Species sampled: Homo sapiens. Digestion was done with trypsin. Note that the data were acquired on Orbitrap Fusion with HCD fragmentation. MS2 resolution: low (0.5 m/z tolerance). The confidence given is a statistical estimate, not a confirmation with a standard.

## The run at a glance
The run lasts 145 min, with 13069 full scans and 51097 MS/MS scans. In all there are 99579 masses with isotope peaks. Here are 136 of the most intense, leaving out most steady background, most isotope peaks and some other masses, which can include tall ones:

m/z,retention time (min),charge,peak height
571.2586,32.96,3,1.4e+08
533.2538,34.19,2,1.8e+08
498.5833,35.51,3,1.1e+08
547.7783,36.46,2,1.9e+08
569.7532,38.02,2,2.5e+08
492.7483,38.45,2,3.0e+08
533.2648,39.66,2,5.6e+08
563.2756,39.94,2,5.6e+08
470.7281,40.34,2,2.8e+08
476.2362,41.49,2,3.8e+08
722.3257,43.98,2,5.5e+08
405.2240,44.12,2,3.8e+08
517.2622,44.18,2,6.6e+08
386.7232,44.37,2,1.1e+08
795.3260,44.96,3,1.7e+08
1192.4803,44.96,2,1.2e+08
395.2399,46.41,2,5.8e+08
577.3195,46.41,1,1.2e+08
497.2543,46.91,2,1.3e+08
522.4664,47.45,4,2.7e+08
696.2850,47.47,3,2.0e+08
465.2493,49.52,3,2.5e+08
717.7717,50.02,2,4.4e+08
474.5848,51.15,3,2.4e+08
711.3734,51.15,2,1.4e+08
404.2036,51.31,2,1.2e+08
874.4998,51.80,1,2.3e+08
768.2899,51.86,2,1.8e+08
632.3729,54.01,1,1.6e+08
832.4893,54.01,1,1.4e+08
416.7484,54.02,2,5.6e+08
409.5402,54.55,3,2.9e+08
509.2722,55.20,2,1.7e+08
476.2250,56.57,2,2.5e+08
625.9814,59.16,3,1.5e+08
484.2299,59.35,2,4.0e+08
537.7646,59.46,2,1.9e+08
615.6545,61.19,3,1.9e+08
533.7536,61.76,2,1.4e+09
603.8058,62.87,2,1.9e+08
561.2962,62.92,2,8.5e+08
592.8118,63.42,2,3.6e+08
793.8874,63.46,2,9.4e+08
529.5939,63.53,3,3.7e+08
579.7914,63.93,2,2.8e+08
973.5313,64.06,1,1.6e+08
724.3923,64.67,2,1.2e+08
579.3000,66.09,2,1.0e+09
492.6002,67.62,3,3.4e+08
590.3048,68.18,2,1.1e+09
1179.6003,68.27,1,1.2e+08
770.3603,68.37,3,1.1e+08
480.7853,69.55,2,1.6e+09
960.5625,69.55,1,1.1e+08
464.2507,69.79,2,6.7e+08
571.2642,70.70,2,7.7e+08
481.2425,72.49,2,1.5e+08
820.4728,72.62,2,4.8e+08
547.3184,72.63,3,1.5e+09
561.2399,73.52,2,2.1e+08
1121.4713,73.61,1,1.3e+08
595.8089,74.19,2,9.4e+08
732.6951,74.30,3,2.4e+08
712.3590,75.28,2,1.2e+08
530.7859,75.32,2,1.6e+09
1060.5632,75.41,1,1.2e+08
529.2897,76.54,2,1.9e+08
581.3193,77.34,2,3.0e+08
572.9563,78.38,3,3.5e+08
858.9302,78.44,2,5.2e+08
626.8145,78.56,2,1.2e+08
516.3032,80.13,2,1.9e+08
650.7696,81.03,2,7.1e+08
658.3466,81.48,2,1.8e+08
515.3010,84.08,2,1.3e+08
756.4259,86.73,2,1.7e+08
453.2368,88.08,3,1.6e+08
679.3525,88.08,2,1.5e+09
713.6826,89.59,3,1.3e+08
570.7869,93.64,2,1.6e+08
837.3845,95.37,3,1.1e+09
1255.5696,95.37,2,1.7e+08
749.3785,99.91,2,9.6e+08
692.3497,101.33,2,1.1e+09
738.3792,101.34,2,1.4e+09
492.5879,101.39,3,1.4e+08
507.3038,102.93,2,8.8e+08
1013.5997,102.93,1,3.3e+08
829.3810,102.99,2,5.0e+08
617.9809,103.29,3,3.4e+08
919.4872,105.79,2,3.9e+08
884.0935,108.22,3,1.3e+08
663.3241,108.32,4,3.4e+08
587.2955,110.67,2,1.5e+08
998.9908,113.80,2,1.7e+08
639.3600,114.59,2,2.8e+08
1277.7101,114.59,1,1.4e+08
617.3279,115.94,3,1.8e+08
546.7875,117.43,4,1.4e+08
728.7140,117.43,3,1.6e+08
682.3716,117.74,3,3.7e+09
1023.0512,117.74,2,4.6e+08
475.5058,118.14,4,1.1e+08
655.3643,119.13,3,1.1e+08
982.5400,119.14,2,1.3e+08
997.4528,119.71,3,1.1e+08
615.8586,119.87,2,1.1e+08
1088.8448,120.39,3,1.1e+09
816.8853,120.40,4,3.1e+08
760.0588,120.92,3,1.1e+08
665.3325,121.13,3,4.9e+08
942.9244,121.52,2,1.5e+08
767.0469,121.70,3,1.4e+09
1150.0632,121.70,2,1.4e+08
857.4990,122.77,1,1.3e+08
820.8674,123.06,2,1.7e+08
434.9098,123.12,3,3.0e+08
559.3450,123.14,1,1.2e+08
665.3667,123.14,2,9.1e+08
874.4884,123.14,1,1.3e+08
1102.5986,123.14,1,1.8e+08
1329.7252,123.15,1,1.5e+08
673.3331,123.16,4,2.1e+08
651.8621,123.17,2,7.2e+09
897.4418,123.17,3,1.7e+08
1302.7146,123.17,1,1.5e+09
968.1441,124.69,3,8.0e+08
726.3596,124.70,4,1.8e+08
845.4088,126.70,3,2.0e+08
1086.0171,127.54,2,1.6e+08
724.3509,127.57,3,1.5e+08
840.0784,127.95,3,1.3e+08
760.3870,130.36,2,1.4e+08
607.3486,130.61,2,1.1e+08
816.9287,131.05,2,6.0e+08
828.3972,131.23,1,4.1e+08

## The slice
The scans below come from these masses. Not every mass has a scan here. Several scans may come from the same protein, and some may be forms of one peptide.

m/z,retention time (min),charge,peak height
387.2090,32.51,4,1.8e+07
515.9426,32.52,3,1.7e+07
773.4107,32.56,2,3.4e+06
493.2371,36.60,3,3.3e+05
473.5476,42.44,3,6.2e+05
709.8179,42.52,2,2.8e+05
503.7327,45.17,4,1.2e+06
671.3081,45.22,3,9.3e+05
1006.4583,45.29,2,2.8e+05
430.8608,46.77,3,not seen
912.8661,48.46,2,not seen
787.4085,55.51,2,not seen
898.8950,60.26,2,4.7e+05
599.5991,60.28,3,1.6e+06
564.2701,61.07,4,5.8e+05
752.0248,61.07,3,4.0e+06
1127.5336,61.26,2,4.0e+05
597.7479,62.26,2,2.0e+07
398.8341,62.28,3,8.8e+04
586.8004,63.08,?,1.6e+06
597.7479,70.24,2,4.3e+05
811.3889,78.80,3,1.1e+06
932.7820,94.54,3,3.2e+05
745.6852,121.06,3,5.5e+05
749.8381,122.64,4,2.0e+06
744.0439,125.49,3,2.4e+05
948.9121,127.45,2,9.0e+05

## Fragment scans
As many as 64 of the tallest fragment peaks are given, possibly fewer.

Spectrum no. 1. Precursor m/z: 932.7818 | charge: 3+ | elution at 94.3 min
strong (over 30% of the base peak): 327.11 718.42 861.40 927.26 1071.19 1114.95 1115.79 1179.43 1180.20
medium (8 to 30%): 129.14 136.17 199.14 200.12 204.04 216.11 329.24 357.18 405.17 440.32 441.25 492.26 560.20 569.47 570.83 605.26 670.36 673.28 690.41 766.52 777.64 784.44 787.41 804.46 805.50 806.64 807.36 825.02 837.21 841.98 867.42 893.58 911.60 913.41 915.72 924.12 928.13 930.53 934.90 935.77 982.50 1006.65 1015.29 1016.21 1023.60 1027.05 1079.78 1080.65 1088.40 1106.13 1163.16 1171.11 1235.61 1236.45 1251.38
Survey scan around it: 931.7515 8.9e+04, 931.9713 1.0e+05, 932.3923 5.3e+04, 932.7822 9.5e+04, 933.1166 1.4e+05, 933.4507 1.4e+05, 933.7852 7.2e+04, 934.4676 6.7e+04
Peptide: [Formyl]-VAQLEAQC[Carbamidomethyl]QEPC[Carbamidomethyl]KDTVQIHDITGK
Probability correct: 35%
Source protein: Fibrinogen gamma chain (FGG, P02679), if the peptide is right
What each peak is:
129.14 y1-H2O+
199.14 b2+
204.04 y2+
327.11 b3+
440.32 b4+
569.47 b5+
670.36 y6+
806.64 y14++
911.60 y8+
1015.29 y17++
1114.95 y19++
1179.43 y20++
1235.61 y21++

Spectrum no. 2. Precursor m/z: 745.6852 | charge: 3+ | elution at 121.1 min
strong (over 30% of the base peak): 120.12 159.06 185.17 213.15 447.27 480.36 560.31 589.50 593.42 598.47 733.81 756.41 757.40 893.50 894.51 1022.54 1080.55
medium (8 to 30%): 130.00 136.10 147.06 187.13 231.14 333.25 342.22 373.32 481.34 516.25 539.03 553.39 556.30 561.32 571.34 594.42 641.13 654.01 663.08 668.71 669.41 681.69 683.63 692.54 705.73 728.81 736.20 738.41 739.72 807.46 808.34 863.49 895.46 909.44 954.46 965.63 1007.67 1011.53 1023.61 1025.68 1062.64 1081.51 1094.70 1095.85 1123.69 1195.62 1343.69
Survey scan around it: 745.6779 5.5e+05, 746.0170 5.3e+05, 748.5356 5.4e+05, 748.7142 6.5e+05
Peptide: no reliable match

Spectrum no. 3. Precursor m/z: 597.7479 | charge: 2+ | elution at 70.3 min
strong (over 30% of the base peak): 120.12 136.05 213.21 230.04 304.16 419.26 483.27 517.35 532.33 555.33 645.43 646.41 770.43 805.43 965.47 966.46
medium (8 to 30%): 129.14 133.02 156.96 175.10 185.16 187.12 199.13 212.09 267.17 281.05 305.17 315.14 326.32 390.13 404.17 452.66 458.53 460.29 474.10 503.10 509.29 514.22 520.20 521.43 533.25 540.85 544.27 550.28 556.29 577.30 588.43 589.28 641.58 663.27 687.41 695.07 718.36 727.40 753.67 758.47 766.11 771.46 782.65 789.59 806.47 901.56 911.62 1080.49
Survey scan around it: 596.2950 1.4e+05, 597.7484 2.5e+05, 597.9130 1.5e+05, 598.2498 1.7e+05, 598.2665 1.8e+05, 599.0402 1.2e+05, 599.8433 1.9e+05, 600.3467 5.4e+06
Peptide: DNC[Carbamidomethyl]C[Carbamidomethyl]ILDER
Probability correct: 99%
Source protein: Fibrinogen gamma chain (FGG, P02679)
What each peak is:
175.10 y1+
212.09 b2-H2O+
230.04 b2+
304.16 y2+
390.13 b3+
419.26 y3+
483.27 y7++
532.33 y4+
533.25 y4+ isotope
550.28 b4+
645.43 y5+
646.41 y5+ isotope
663.27 b5+
805.43 y6+
806.47 y6+ isotope
965.47 y7+
966.46 y7+ isotope

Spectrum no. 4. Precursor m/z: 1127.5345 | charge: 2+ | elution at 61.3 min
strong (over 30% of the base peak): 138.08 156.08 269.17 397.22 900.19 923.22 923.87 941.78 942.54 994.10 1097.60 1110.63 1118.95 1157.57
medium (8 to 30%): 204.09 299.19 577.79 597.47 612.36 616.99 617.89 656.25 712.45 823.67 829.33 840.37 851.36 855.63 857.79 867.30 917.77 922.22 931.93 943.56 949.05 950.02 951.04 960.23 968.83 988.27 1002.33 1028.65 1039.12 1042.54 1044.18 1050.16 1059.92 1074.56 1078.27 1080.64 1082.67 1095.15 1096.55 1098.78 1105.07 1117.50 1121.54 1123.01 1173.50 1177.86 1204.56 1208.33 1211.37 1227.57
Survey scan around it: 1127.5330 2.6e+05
Peptide: VAQLEAQC[Carbamidomethyl]QEPC[Carbamidomethyl]KDTVQIH
Probability correct: 99%
Source protein: Fibrinogen gamma chain (FGG, P02679)
What each peak is:
138.08 y1-H2O+
156.08 y1+
269.17 y2+
299.19 b3+
397.22 y3+
597.47 y5+
612.36 b6+
712.45 y6+ or a7+
840.37 y7+
1042.54 y17++
1050.16 b18++
1078.27 y18++
1097.60 y9+
1098.78 y9+ isotope
1118.95 prec-H2O++
1157.57 b10+

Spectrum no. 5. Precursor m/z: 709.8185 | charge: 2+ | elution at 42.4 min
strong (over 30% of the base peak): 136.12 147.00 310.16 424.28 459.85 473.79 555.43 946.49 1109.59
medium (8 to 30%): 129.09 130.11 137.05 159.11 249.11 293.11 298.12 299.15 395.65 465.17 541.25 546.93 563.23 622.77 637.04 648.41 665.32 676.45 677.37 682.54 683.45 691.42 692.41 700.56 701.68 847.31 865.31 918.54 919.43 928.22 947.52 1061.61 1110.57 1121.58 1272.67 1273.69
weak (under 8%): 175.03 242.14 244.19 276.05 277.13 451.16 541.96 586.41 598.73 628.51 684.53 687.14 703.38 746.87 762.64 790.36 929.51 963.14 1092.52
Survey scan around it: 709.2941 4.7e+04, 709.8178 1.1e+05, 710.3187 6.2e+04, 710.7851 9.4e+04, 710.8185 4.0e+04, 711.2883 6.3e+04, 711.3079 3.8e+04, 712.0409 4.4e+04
Peptide: C[Carbamidomethyl]HAGHLNGVYYQ
Probability correct: 99%
Source protein: Fibrinogen gamma chain (FGG, P02679)
What each peak is:
129.09 y1-H2O+
130.11 y1-NH3+
136.12 imm Y
147.00 y1+
293.11 y2-NH3+
298.12 b2+
310.16 y2+
424.28 b8++
473.79 b9++
555.43 b10++
563.23 b5+
637.04 b11++
676.45 b6+
677.37 b6+ isotope
790.36 b7+
847.31 b8+
929.51 b9-NH3+
946.49 b9+
947.52 b9+ isotope
1092.52 b10-NH3+
1109.59 b10+
1110.57 b10+ isotope
1121.58 y10+
1272.67 b11+
1273.69 b11+ isotope

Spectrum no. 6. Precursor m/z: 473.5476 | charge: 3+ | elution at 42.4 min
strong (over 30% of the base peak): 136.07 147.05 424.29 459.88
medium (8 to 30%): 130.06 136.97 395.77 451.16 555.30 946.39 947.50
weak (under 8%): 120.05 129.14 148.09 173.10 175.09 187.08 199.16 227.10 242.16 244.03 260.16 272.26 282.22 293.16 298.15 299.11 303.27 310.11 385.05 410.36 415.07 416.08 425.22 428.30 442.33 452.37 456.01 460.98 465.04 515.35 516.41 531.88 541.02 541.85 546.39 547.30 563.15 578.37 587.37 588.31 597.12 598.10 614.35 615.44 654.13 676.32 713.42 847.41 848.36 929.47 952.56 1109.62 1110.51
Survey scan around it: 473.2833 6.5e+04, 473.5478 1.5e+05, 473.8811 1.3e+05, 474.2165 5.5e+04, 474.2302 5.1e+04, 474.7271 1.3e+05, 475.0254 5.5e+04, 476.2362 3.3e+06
The same neutral mass as scan 5, in a different charge state and at about the same time. The peaks in common include scan 5's b5+, b6+, b8+, b8++, b9+, b10++, y1+ and y2+.
Peptide: C[Carbamidomethyl]HAGHLNGVYYQ
Probability correct: 99%
Source protein: Fibrinogen gamma chain (FGG, P02679)
What each peak is:
130.06 y1-NH3+
136.07 imm Y
147.05 y1+
298.15 b2+
310.11 y2+
395.77 b7++
424.29 b8++
555.30 b10++
563.15 b5+
676.32 b6+
847.41 b8+
848.36 b8+ isotope
946.39 b9+
947.50 b9+ isotope

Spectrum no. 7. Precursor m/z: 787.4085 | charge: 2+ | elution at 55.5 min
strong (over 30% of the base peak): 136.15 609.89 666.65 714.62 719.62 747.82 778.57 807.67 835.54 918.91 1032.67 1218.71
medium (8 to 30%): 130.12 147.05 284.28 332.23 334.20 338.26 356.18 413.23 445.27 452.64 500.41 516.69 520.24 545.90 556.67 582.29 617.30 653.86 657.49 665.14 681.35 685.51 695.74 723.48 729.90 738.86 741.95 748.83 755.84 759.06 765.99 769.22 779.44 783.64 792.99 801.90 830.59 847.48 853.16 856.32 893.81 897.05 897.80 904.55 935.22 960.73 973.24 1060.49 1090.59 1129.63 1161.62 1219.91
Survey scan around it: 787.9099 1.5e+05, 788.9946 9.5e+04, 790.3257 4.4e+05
Peptide: [Formyl]-LTIGEGQQHHLGGAK
Probability correct: 75%
Next best: LT[Formyl]IGEGQQHHLGGAK (15%)
The site of the modification is ambiguous.
Source protein: Fibrinogen gamma chain (FGG, P02679)
What each peak is for the first candidate:
130.12 y1-NH3+
147.05 y1+
332.23 y4+
338.26 b3-H2O+
356.18 b3+
413.23 b4+
445.27 y5+
582.29 y6+
609.89 y12++
666.65 y13++
714.62 b14++
719.62 y7+
778.57 prec-H2O++
847.48 y8+
1032.67 y10+
1129.63 b10+
1161.62 y11+
1218.71 y12+
1219.91 y12+ isotope

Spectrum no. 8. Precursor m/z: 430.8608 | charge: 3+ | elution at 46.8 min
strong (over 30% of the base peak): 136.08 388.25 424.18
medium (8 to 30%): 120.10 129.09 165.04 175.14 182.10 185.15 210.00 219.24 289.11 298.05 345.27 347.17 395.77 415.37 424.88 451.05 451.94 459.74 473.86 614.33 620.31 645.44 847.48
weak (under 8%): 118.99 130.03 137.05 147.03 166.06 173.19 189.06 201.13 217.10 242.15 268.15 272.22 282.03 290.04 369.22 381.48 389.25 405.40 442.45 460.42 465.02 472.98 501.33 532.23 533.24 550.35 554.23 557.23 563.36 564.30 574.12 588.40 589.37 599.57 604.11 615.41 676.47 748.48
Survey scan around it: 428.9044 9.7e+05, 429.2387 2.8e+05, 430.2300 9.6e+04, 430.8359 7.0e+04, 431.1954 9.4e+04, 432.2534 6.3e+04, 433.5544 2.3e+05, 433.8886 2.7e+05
Relative to scan 6, the neutral mass is about 128.06 Da lighter. Shared peaks include that scan's b2+, b5+, b6+, b7++, b8+ and b8++. Shifted by that mass: scan 6's y2+ to 182.10 (y1+ here).
Peptide: C[Carbamidomethyl]HAGHLNGVYY
Probability correct: 99%
Source protein: Fibrinogen gamma chain (FGG, P02679)
What each peak is:
136.08 imm Y
182.10 y1+
185.15 b3++
298.05 b2+
345.27 y2+
369.22 b3+
395.77 b7++
415.37 b8-H2O++
424.18 b8++
473.86 b9++
501.33 y4+
563.36 b5+
676.47 b6+
847.48 b8+

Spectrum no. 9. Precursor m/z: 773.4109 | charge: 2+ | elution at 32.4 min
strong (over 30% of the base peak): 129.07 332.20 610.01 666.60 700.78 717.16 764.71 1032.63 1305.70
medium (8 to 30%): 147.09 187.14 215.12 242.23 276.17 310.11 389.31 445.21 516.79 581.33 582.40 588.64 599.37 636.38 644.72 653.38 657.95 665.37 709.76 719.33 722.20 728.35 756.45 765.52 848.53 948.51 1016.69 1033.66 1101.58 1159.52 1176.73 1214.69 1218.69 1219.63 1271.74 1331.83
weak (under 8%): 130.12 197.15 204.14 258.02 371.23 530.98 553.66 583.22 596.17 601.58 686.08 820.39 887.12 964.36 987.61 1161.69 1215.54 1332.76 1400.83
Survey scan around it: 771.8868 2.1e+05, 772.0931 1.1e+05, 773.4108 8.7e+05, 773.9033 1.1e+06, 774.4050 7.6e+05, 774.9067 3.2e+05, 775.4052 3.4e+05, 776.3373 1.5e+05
Peptide: LTIGEGQQHHLGGAK
Probability correct: 99%
Source protein: Fibrinogen gamma chain (FGG, P02679)
What each peak is:
129.07 y1-H2O+
147.09 y1+
187.14 a2+
197.15 b2-H2O+
215.12 b2+
310.11 b3-H2O+
332.20 y4+
445.21 y5+
516.79 y10++
581.33 y11++
610.01 y12++
636.38 b12++
666.60 y13++
700.78 b14++
717.16 y14++
719.33 y7+
764.71 prec-H2O++
964.36 b9+
1032.63 y10+
1033.66 y10+ isotope
1101.58 b10+
1161.69 y11+
1214.69 b11+
1215.54 b11+ isotope
1218.69 y12+
1219.63 y12+ isotope
1271.74 b12+
1331.83 y13+
1332.76 y13+ isotope

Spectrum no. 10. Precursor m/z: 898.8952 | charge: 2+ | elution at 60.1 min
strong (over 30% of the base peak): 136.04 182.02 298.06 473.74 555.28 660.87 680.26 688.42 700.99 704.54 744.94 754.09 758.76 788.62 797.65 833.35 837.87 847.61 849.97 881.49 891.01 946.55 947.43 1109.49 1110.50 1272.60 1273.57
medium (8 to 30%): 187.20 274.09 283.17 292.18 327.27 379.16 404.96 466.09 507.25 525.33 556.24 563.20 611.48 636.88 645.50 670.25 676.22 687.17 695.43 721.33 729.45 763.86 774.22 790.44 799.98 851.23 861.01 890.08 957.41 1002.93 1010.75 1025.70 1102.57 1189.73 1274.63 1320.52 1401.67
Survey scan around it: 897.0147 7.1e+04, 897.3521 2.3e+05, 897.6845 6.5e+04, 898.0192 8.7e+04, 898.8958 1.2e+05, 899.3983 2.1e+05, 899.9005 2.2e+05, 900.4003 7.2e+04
Against scan 5, the neutral mass is about 378.15 Da heavier. The peaks in common include scan 5's b7+, b8+, b9+, b9++, b10+, b10++, b11+ and b11++. Moved by the same mass: scan 5's y1+ to 525.33 (y5+ here), y2+ to 688.42 (y6+ here).
Peptide: C[Carbamidomethyl]HAGHLNGVYYQGGTY
Probability correct: 99%
Source protein: Fibrinogen gamma chain (FGG, P02679)
What each peak is:
136.04 imm Y
182.02 y1+
283.17 y2+
298.06 b2+
379.16 y4-H2O+
473.74 b9++
507.25 y5-H2O+
525.33 y5+
555.28 b10++
563.20 b5+
636.88 b11++
670.25 y6-H2O+
676.22 b6+
688.42 y6+
700.99 b12++
729.45 b13++
790.44 b7+
847.61 b8+
851.23 y7+
890.08 prec-H2O++
946.55 b9+
947.43 b9+ isotope
1109.49 b10+
1110.50 b10+ isotope
1272.60 b11+

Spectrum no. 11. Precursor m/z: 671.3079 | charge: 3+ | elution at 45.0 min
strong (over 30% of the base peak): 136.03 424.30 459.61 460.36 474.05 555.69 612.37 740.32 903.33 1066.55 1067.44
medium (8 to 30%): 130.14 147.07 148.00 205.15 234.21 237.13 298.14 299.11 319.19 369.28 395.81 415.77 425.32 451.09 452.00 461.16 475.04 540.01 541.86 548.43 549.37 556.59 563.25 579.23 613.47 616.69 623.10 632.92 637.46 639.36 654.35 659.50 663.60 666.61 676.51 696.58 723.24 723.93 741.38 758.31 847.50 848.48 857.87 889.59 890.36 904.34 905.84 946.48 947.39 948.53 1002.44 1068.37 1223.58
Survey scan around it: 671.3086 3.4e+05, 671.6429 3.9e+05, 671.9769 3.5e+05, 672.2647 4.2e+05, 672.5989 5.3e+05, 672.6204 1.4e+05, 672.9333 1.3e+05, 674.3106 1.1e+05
Against scan 10, this peptide measures about 215.13 Da heavier. Recurring here: that scan's b2+, b5+, b8+, b9+, b9++ and b10++. Moved by the same mass: scan 10's y5+ to 740.32 (y7+ here), y6+ to 903.33 (y8+ here), y7+ to 1066.55 (y9+ here).
Peptide: C[Carbamidomethyl]HAGHLNGVYYQGGTYSK
Probability correct: 99%
Source protein: Fibrinogen gamma chain (FGG, P02679)
What each peak is:
130.14 y1-NH3+
136.03 imm Y
147.07 y1+
234.21 y2+
298.14 b2+
369.28 b3+
395.81 b7++
424.30 b8++
474.05 b9++
555.69 b10++
563.25 b5+
612.37 y6+
613.47 y6+ isotope
740.32 y7+
741.38 y7+ isotope
847.50 b8+
848.48 b8+ isotope
857.87 y16++
903.33 y8+
904.34 y8+ isotope
946.48 b9+
1066.55 y9+
1067.44 y9+ isotope

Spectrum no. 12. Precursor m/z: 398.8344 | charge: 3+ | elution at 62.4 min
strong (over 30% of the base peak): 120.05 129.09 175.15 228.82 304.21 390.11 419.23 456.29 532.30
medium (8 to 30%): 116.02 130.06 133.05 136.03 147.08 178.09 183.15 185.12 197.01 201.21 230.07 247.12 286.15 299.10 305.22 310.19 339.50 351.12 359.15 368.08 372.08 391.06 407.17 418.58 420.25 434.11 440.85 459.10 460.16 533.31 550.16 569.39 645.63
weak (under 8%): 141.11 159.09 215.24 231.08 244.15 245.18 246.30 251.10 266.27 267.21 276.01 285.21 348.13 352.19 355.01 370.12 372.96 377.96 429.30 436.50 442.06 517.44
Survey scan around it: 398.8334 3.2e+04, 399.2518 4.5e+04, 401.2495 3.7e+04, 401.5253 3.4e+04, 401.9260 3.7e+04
The same neutral mass as scan 3, at another charge, but 8 min earlier. Recurring here: that scan's b3+, b4+, y1+, y2+, y3+ and y4+.
Peptide: DNC[Carbamidomethyl]C[Carbamidomethyl]ILDER
Probability correct: 99%
Source protein: Fibrinogen gamma chain (FGG, P02679)
What each peak is:
175.15 y1+
286.15 y2-H2O+
304.21 y2+
372.08 b3-H2O+
390.11 b3+
391.06 b3+ isotope
419.23 y3+
420.25 y3+ isotope
532.30 y4+
533.31 y4+ isotope
550.16 b4+

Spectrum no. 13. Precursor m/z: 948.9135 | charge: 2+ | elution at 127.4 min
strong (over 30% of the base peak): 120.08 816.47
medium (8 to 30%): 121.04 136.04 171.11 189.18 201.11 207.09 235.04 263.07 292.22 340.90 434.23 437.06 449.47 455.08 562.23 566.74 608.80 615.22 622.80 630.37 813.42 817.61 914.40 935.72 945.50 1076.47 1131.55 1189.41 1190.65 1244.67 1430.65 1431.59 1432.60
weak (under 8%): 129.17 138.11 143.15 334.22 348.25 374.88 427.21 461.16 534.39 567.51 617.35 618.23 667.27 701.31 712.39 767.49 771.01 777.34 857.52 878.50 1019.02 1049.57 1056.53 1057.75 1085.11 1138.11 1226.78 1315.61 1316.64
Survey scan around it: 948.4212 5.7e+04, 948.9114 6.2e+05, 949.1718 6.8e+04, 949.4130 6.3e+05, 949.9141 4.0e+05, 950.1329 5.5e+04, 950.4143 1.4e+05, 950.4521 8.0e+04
Peptide: FGSYC[Carbamidomethyl]PTTC[Carbamidomethyl]GIADFLST
Probability correct: 99%
Source protein: Fibrinogen gamma chain (FGG, P02679)
What each peak is:
136.04 imm Y
189.18 y2-H2O+
207.09 y2+
292.22 b3+
427.21 a4+
437.06 b4-H2O+
455.08 b4+
615.22 b5+
712.39 b6+
813.42 b7+
914.40 b8+
1056.53 b9-H2O+
1131.55 b10+
1244.67 b11+
1315.61 b12+
1316.64 b12+ isotope
1430.65 b13+
1431.59 b13+ isotope

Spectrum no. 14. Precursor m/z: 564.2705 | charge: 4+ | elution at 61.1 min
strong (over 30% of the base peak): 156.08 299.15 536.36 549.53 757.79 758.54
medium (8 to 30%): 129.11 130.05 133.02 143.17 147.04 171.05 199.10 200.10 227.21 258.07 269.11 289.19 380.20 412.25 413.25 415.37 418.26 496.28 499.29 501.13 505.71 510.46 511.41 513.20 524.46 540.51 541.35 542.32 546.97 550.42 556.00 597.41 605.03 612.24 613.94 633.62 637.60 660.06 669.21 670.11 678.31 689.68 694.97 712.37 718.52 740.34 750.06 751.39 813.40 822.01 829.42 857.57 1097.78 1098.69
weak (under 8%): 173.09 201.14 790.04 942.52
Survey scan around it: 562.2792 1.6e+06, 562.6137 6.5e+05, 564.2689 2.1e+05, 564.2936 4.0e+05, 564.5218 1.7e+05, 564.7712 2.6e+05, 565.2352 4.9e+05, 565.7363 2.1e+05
The same neutral mass as scan 4, in a different charge state and at about the same time. Shared peaks include that scan's b3+, b6+, y1+, y2+ and y5+.
Peptide: VAQLEAQC[Carbamidomethyl]QEPC[Carbamidomethyl]KDTVQIH
Probability correct: 99%
Source protein: Fibrinogen gamma chain (FGG, P02679)
What each peak is:
143.17 a2+
156.08 y1+
171.05 b2+
199.10 y3++
269.11 y2+
299.15 b3+
380.20 y3-NH3+
412.25 b4+
496.28 y4+
505.71 b9-H2O++ or y12+++
541.35 b5+
542.32 b5+ isotope
549.53 y9++
597.41 y5+
612.24 b6+
613.94 y10++
678.31 y11++
712.37 y6+
740.34 b7+
757.79 y12++
822.01 y13++
829.42 b14++
857.57 y14++

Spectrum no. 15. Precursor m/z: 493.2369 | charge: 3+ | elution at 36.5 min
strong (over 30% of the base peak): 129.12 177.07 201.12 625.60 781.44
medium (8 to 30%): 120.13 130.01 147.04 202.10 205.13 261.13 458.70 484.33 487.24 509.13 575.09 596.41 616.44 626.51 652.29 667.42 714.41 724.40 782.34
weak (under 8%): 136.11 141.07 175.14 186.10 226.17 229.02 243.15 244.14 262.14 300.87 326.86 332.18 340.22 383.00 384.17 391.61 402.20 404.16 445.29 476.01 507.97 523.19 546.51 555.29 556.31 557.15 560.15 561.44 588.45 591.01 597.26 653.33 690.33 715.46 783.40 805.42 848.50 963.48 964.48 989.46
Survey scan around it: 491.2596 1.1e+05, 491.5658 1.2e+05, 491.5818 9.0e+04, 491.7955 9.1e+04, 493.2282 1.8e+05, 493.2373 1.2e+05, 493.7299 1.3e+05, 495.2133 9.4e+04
Peptide: DITGKDC[Carbamidomethyl]QDIANK
Probability correct: 99%
Source protein: Fibrinogen gamma chain (FGG, P02679)
What each peak is:
129.12 y1-H2O+
147.04 y1+
201.12 a2+
229.02 b2+
243.15 y2-H2O+
244.14 y2-NH3+
261.13 y2+
332.18 y3+
445.29 y4+
546.51 y9++
575.09 y10++
616.44 y11-H2O++
625.60 y11++
848.50 y7+
963.48 y8+

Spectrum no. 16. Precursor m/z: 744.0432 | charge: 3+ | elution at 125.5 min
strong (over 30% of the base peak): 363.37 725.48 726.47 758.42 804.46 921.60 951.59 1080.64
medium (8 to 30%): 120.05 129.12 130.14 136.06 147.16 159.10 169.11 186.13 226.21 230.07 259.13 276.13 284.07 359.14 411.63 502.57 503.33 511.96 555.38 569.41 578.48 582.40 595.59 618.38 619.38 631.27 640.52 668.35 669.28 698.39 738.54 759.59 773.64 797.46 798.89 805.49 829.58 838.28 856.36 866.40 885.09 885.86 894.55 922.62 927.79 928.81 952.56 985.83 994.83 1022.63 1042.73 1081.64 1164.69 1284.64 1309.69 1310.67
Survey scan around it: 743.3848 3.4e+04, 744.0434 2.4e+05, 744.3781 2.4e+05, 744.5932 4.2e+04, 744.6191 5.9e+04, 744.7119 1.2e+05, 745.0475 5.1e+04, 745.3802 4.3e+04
Peptide: [Formyl]-LREQLGPVTQEFWDNLEK
Probability correct: 75%
Source protein: Apolipoprotein A-I (APOA1, P02647), if the peptide is right
What each peak is:
120.05 imm F
147.16 y1+
159.10 imm W
276.13 y2+
363.37 b6++
503.33 y4+
511.96 b9++
555.38 b4+
618.38 y5+
640.52 b11++
668.35 b5+
725.48 b6+
726.47 b6+ isotope
804.46 y6+
921.60 b8+ or b15++
951.59 y7+
952.56 y7+ isotope
1022.63 b9+
1042.73 b17++
1080.64 y8+
1081.64 y8+ isotope
1309.69 y10+

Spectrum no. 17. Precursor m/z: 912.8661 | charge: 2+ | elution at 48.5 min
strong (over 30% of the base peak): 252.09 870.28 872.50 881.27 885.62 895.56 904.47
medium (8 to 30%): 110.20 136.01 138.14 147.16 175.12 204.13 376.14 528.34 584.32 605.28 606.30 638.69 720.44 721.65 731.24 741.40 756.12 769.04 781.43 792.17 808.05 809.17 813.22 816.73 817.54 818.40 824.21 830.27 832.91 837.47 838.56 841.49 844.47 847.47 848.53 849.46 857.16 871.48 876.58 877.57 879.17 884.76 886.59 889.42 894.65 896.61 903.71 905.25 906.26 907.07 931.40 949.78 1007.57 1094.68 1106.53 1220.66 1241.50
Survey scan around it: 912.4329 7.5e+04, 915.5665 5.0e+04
Peptide: HNGM[Oxidation]QFSTWDNDNDK
Probability correct: 99%
Source protein: Fibrinogen gamma chain (FGG, P02679)
What each peak is:
147.16 y1+
252.09 b2+
376.14 y3+
584.32 b5+
605.28 y5+
720.44 y6+
731.24 b6+
818.40 b7+
844.47 y14++
889.42 y7-NH3+
1007.57 y8+
1094.68 y9+
1220.66 b10+
1241.50 y10+

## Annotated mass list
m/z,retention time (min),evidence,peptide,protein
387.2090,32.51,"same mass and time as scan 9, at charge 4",LTIGEGQQHHLGGAK,FGG
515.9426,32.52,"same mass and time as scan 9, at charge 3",LTIGEGQQHHLGGAK,FGG
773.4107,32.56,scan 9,LTIGEGQQHHLGGAK,FGG
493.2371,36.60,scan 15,DITGKDC[Carbamidomethyl]QDIANK,FGG
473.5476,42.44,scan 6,C[Carbamidomethyl]HAGHLNGVYYQ,FGG
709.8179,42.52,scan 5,C[Carbamidomethyl]HAGHLNGVYYQ,FGG
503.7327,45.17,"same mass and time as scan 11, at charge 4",C[Carbamidomethyl]HAGHLNGVYYQGGTYSK,FGG
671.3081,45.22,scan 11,C[Carbamidomethyl]HAGHLNGVYYQGGTYSK,FGG
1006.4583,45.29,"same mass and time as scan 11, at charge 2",C[Carbamidomethyl]HAGHLNGVYYQGGTYSK,FGG
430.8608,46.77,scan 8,C[Carbamidomethyl]HAGHLNGVYY,FGG
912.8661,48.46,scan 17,HNGM[Oxidation]QFSTWDNDNDK,FGG
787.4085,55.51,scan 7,[Formyl]-LTIGEGQQHHLGGAK (site uncertain),FGG
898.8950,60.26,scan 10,C[Carbamidomethyl]HAGHLNGVYYQGGTY,FGG
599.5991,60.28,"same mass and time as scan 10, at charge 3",C[Carbamidomethyl]HAGHLNGVYYQGGTY,FGG
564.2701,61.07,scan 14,VAQLEAQC[Carbamidomethyl]QEPC[Carbamidomethyl]KDTVQIH,FGG
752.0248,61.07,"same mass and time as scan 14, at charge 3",VAQLEAQC[Carbamidomethyl]QEPC[Carbamidomethyl]KDTVQIH,FGG
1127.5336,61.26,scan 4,VAQLEAQC[Carbamidomethyl]QEPC[Carbamidomethyl]KDTVQIH,FGG
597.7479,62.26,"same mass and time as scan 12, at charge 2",DNC[Carbamidomethyl]C[Carbamidomethyl]ILDER,FGG
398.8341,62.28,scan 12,DNC[Carbamidomethyl]C[Carbamidomethyl]ILDER,FGG
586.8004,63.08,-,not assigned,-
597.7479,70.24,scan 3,DNC[Carbamidomethyl]C[Carbamidomethyl]ILDER,FGG
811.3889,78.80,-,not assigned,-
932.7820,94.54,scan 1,[Formyl]-VAQLEAQC[Carbamidomethyl]QEPC[Carbamidomethyl]KDTVQIHDITGK (only a guess),"FGG, if the peptide is right"
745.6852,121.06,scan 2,not assigned,-
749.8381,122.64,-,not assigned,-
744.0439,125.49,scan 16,[Formyl]-LREQLGPVTQEFWDNLEK (uncertain),"APOA1, if the peptide is right"
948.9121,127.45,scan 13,FGSYC[Carbamidomethyl]PTTC[Carbamidomethyl]GIADFLST,FGG

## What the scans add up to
- Scans 3, 4, 5, 6, 7, 8, 9, 10, 11, 12, 13, 14, 15 and 17: 10 peptides of Fibrinogen gamma chain (FGG, P02679). These scans cover residues 32-57, 154-185, 333-347, 365-382 and 418-432 of its 453 residues. Scan 1 may belong here too.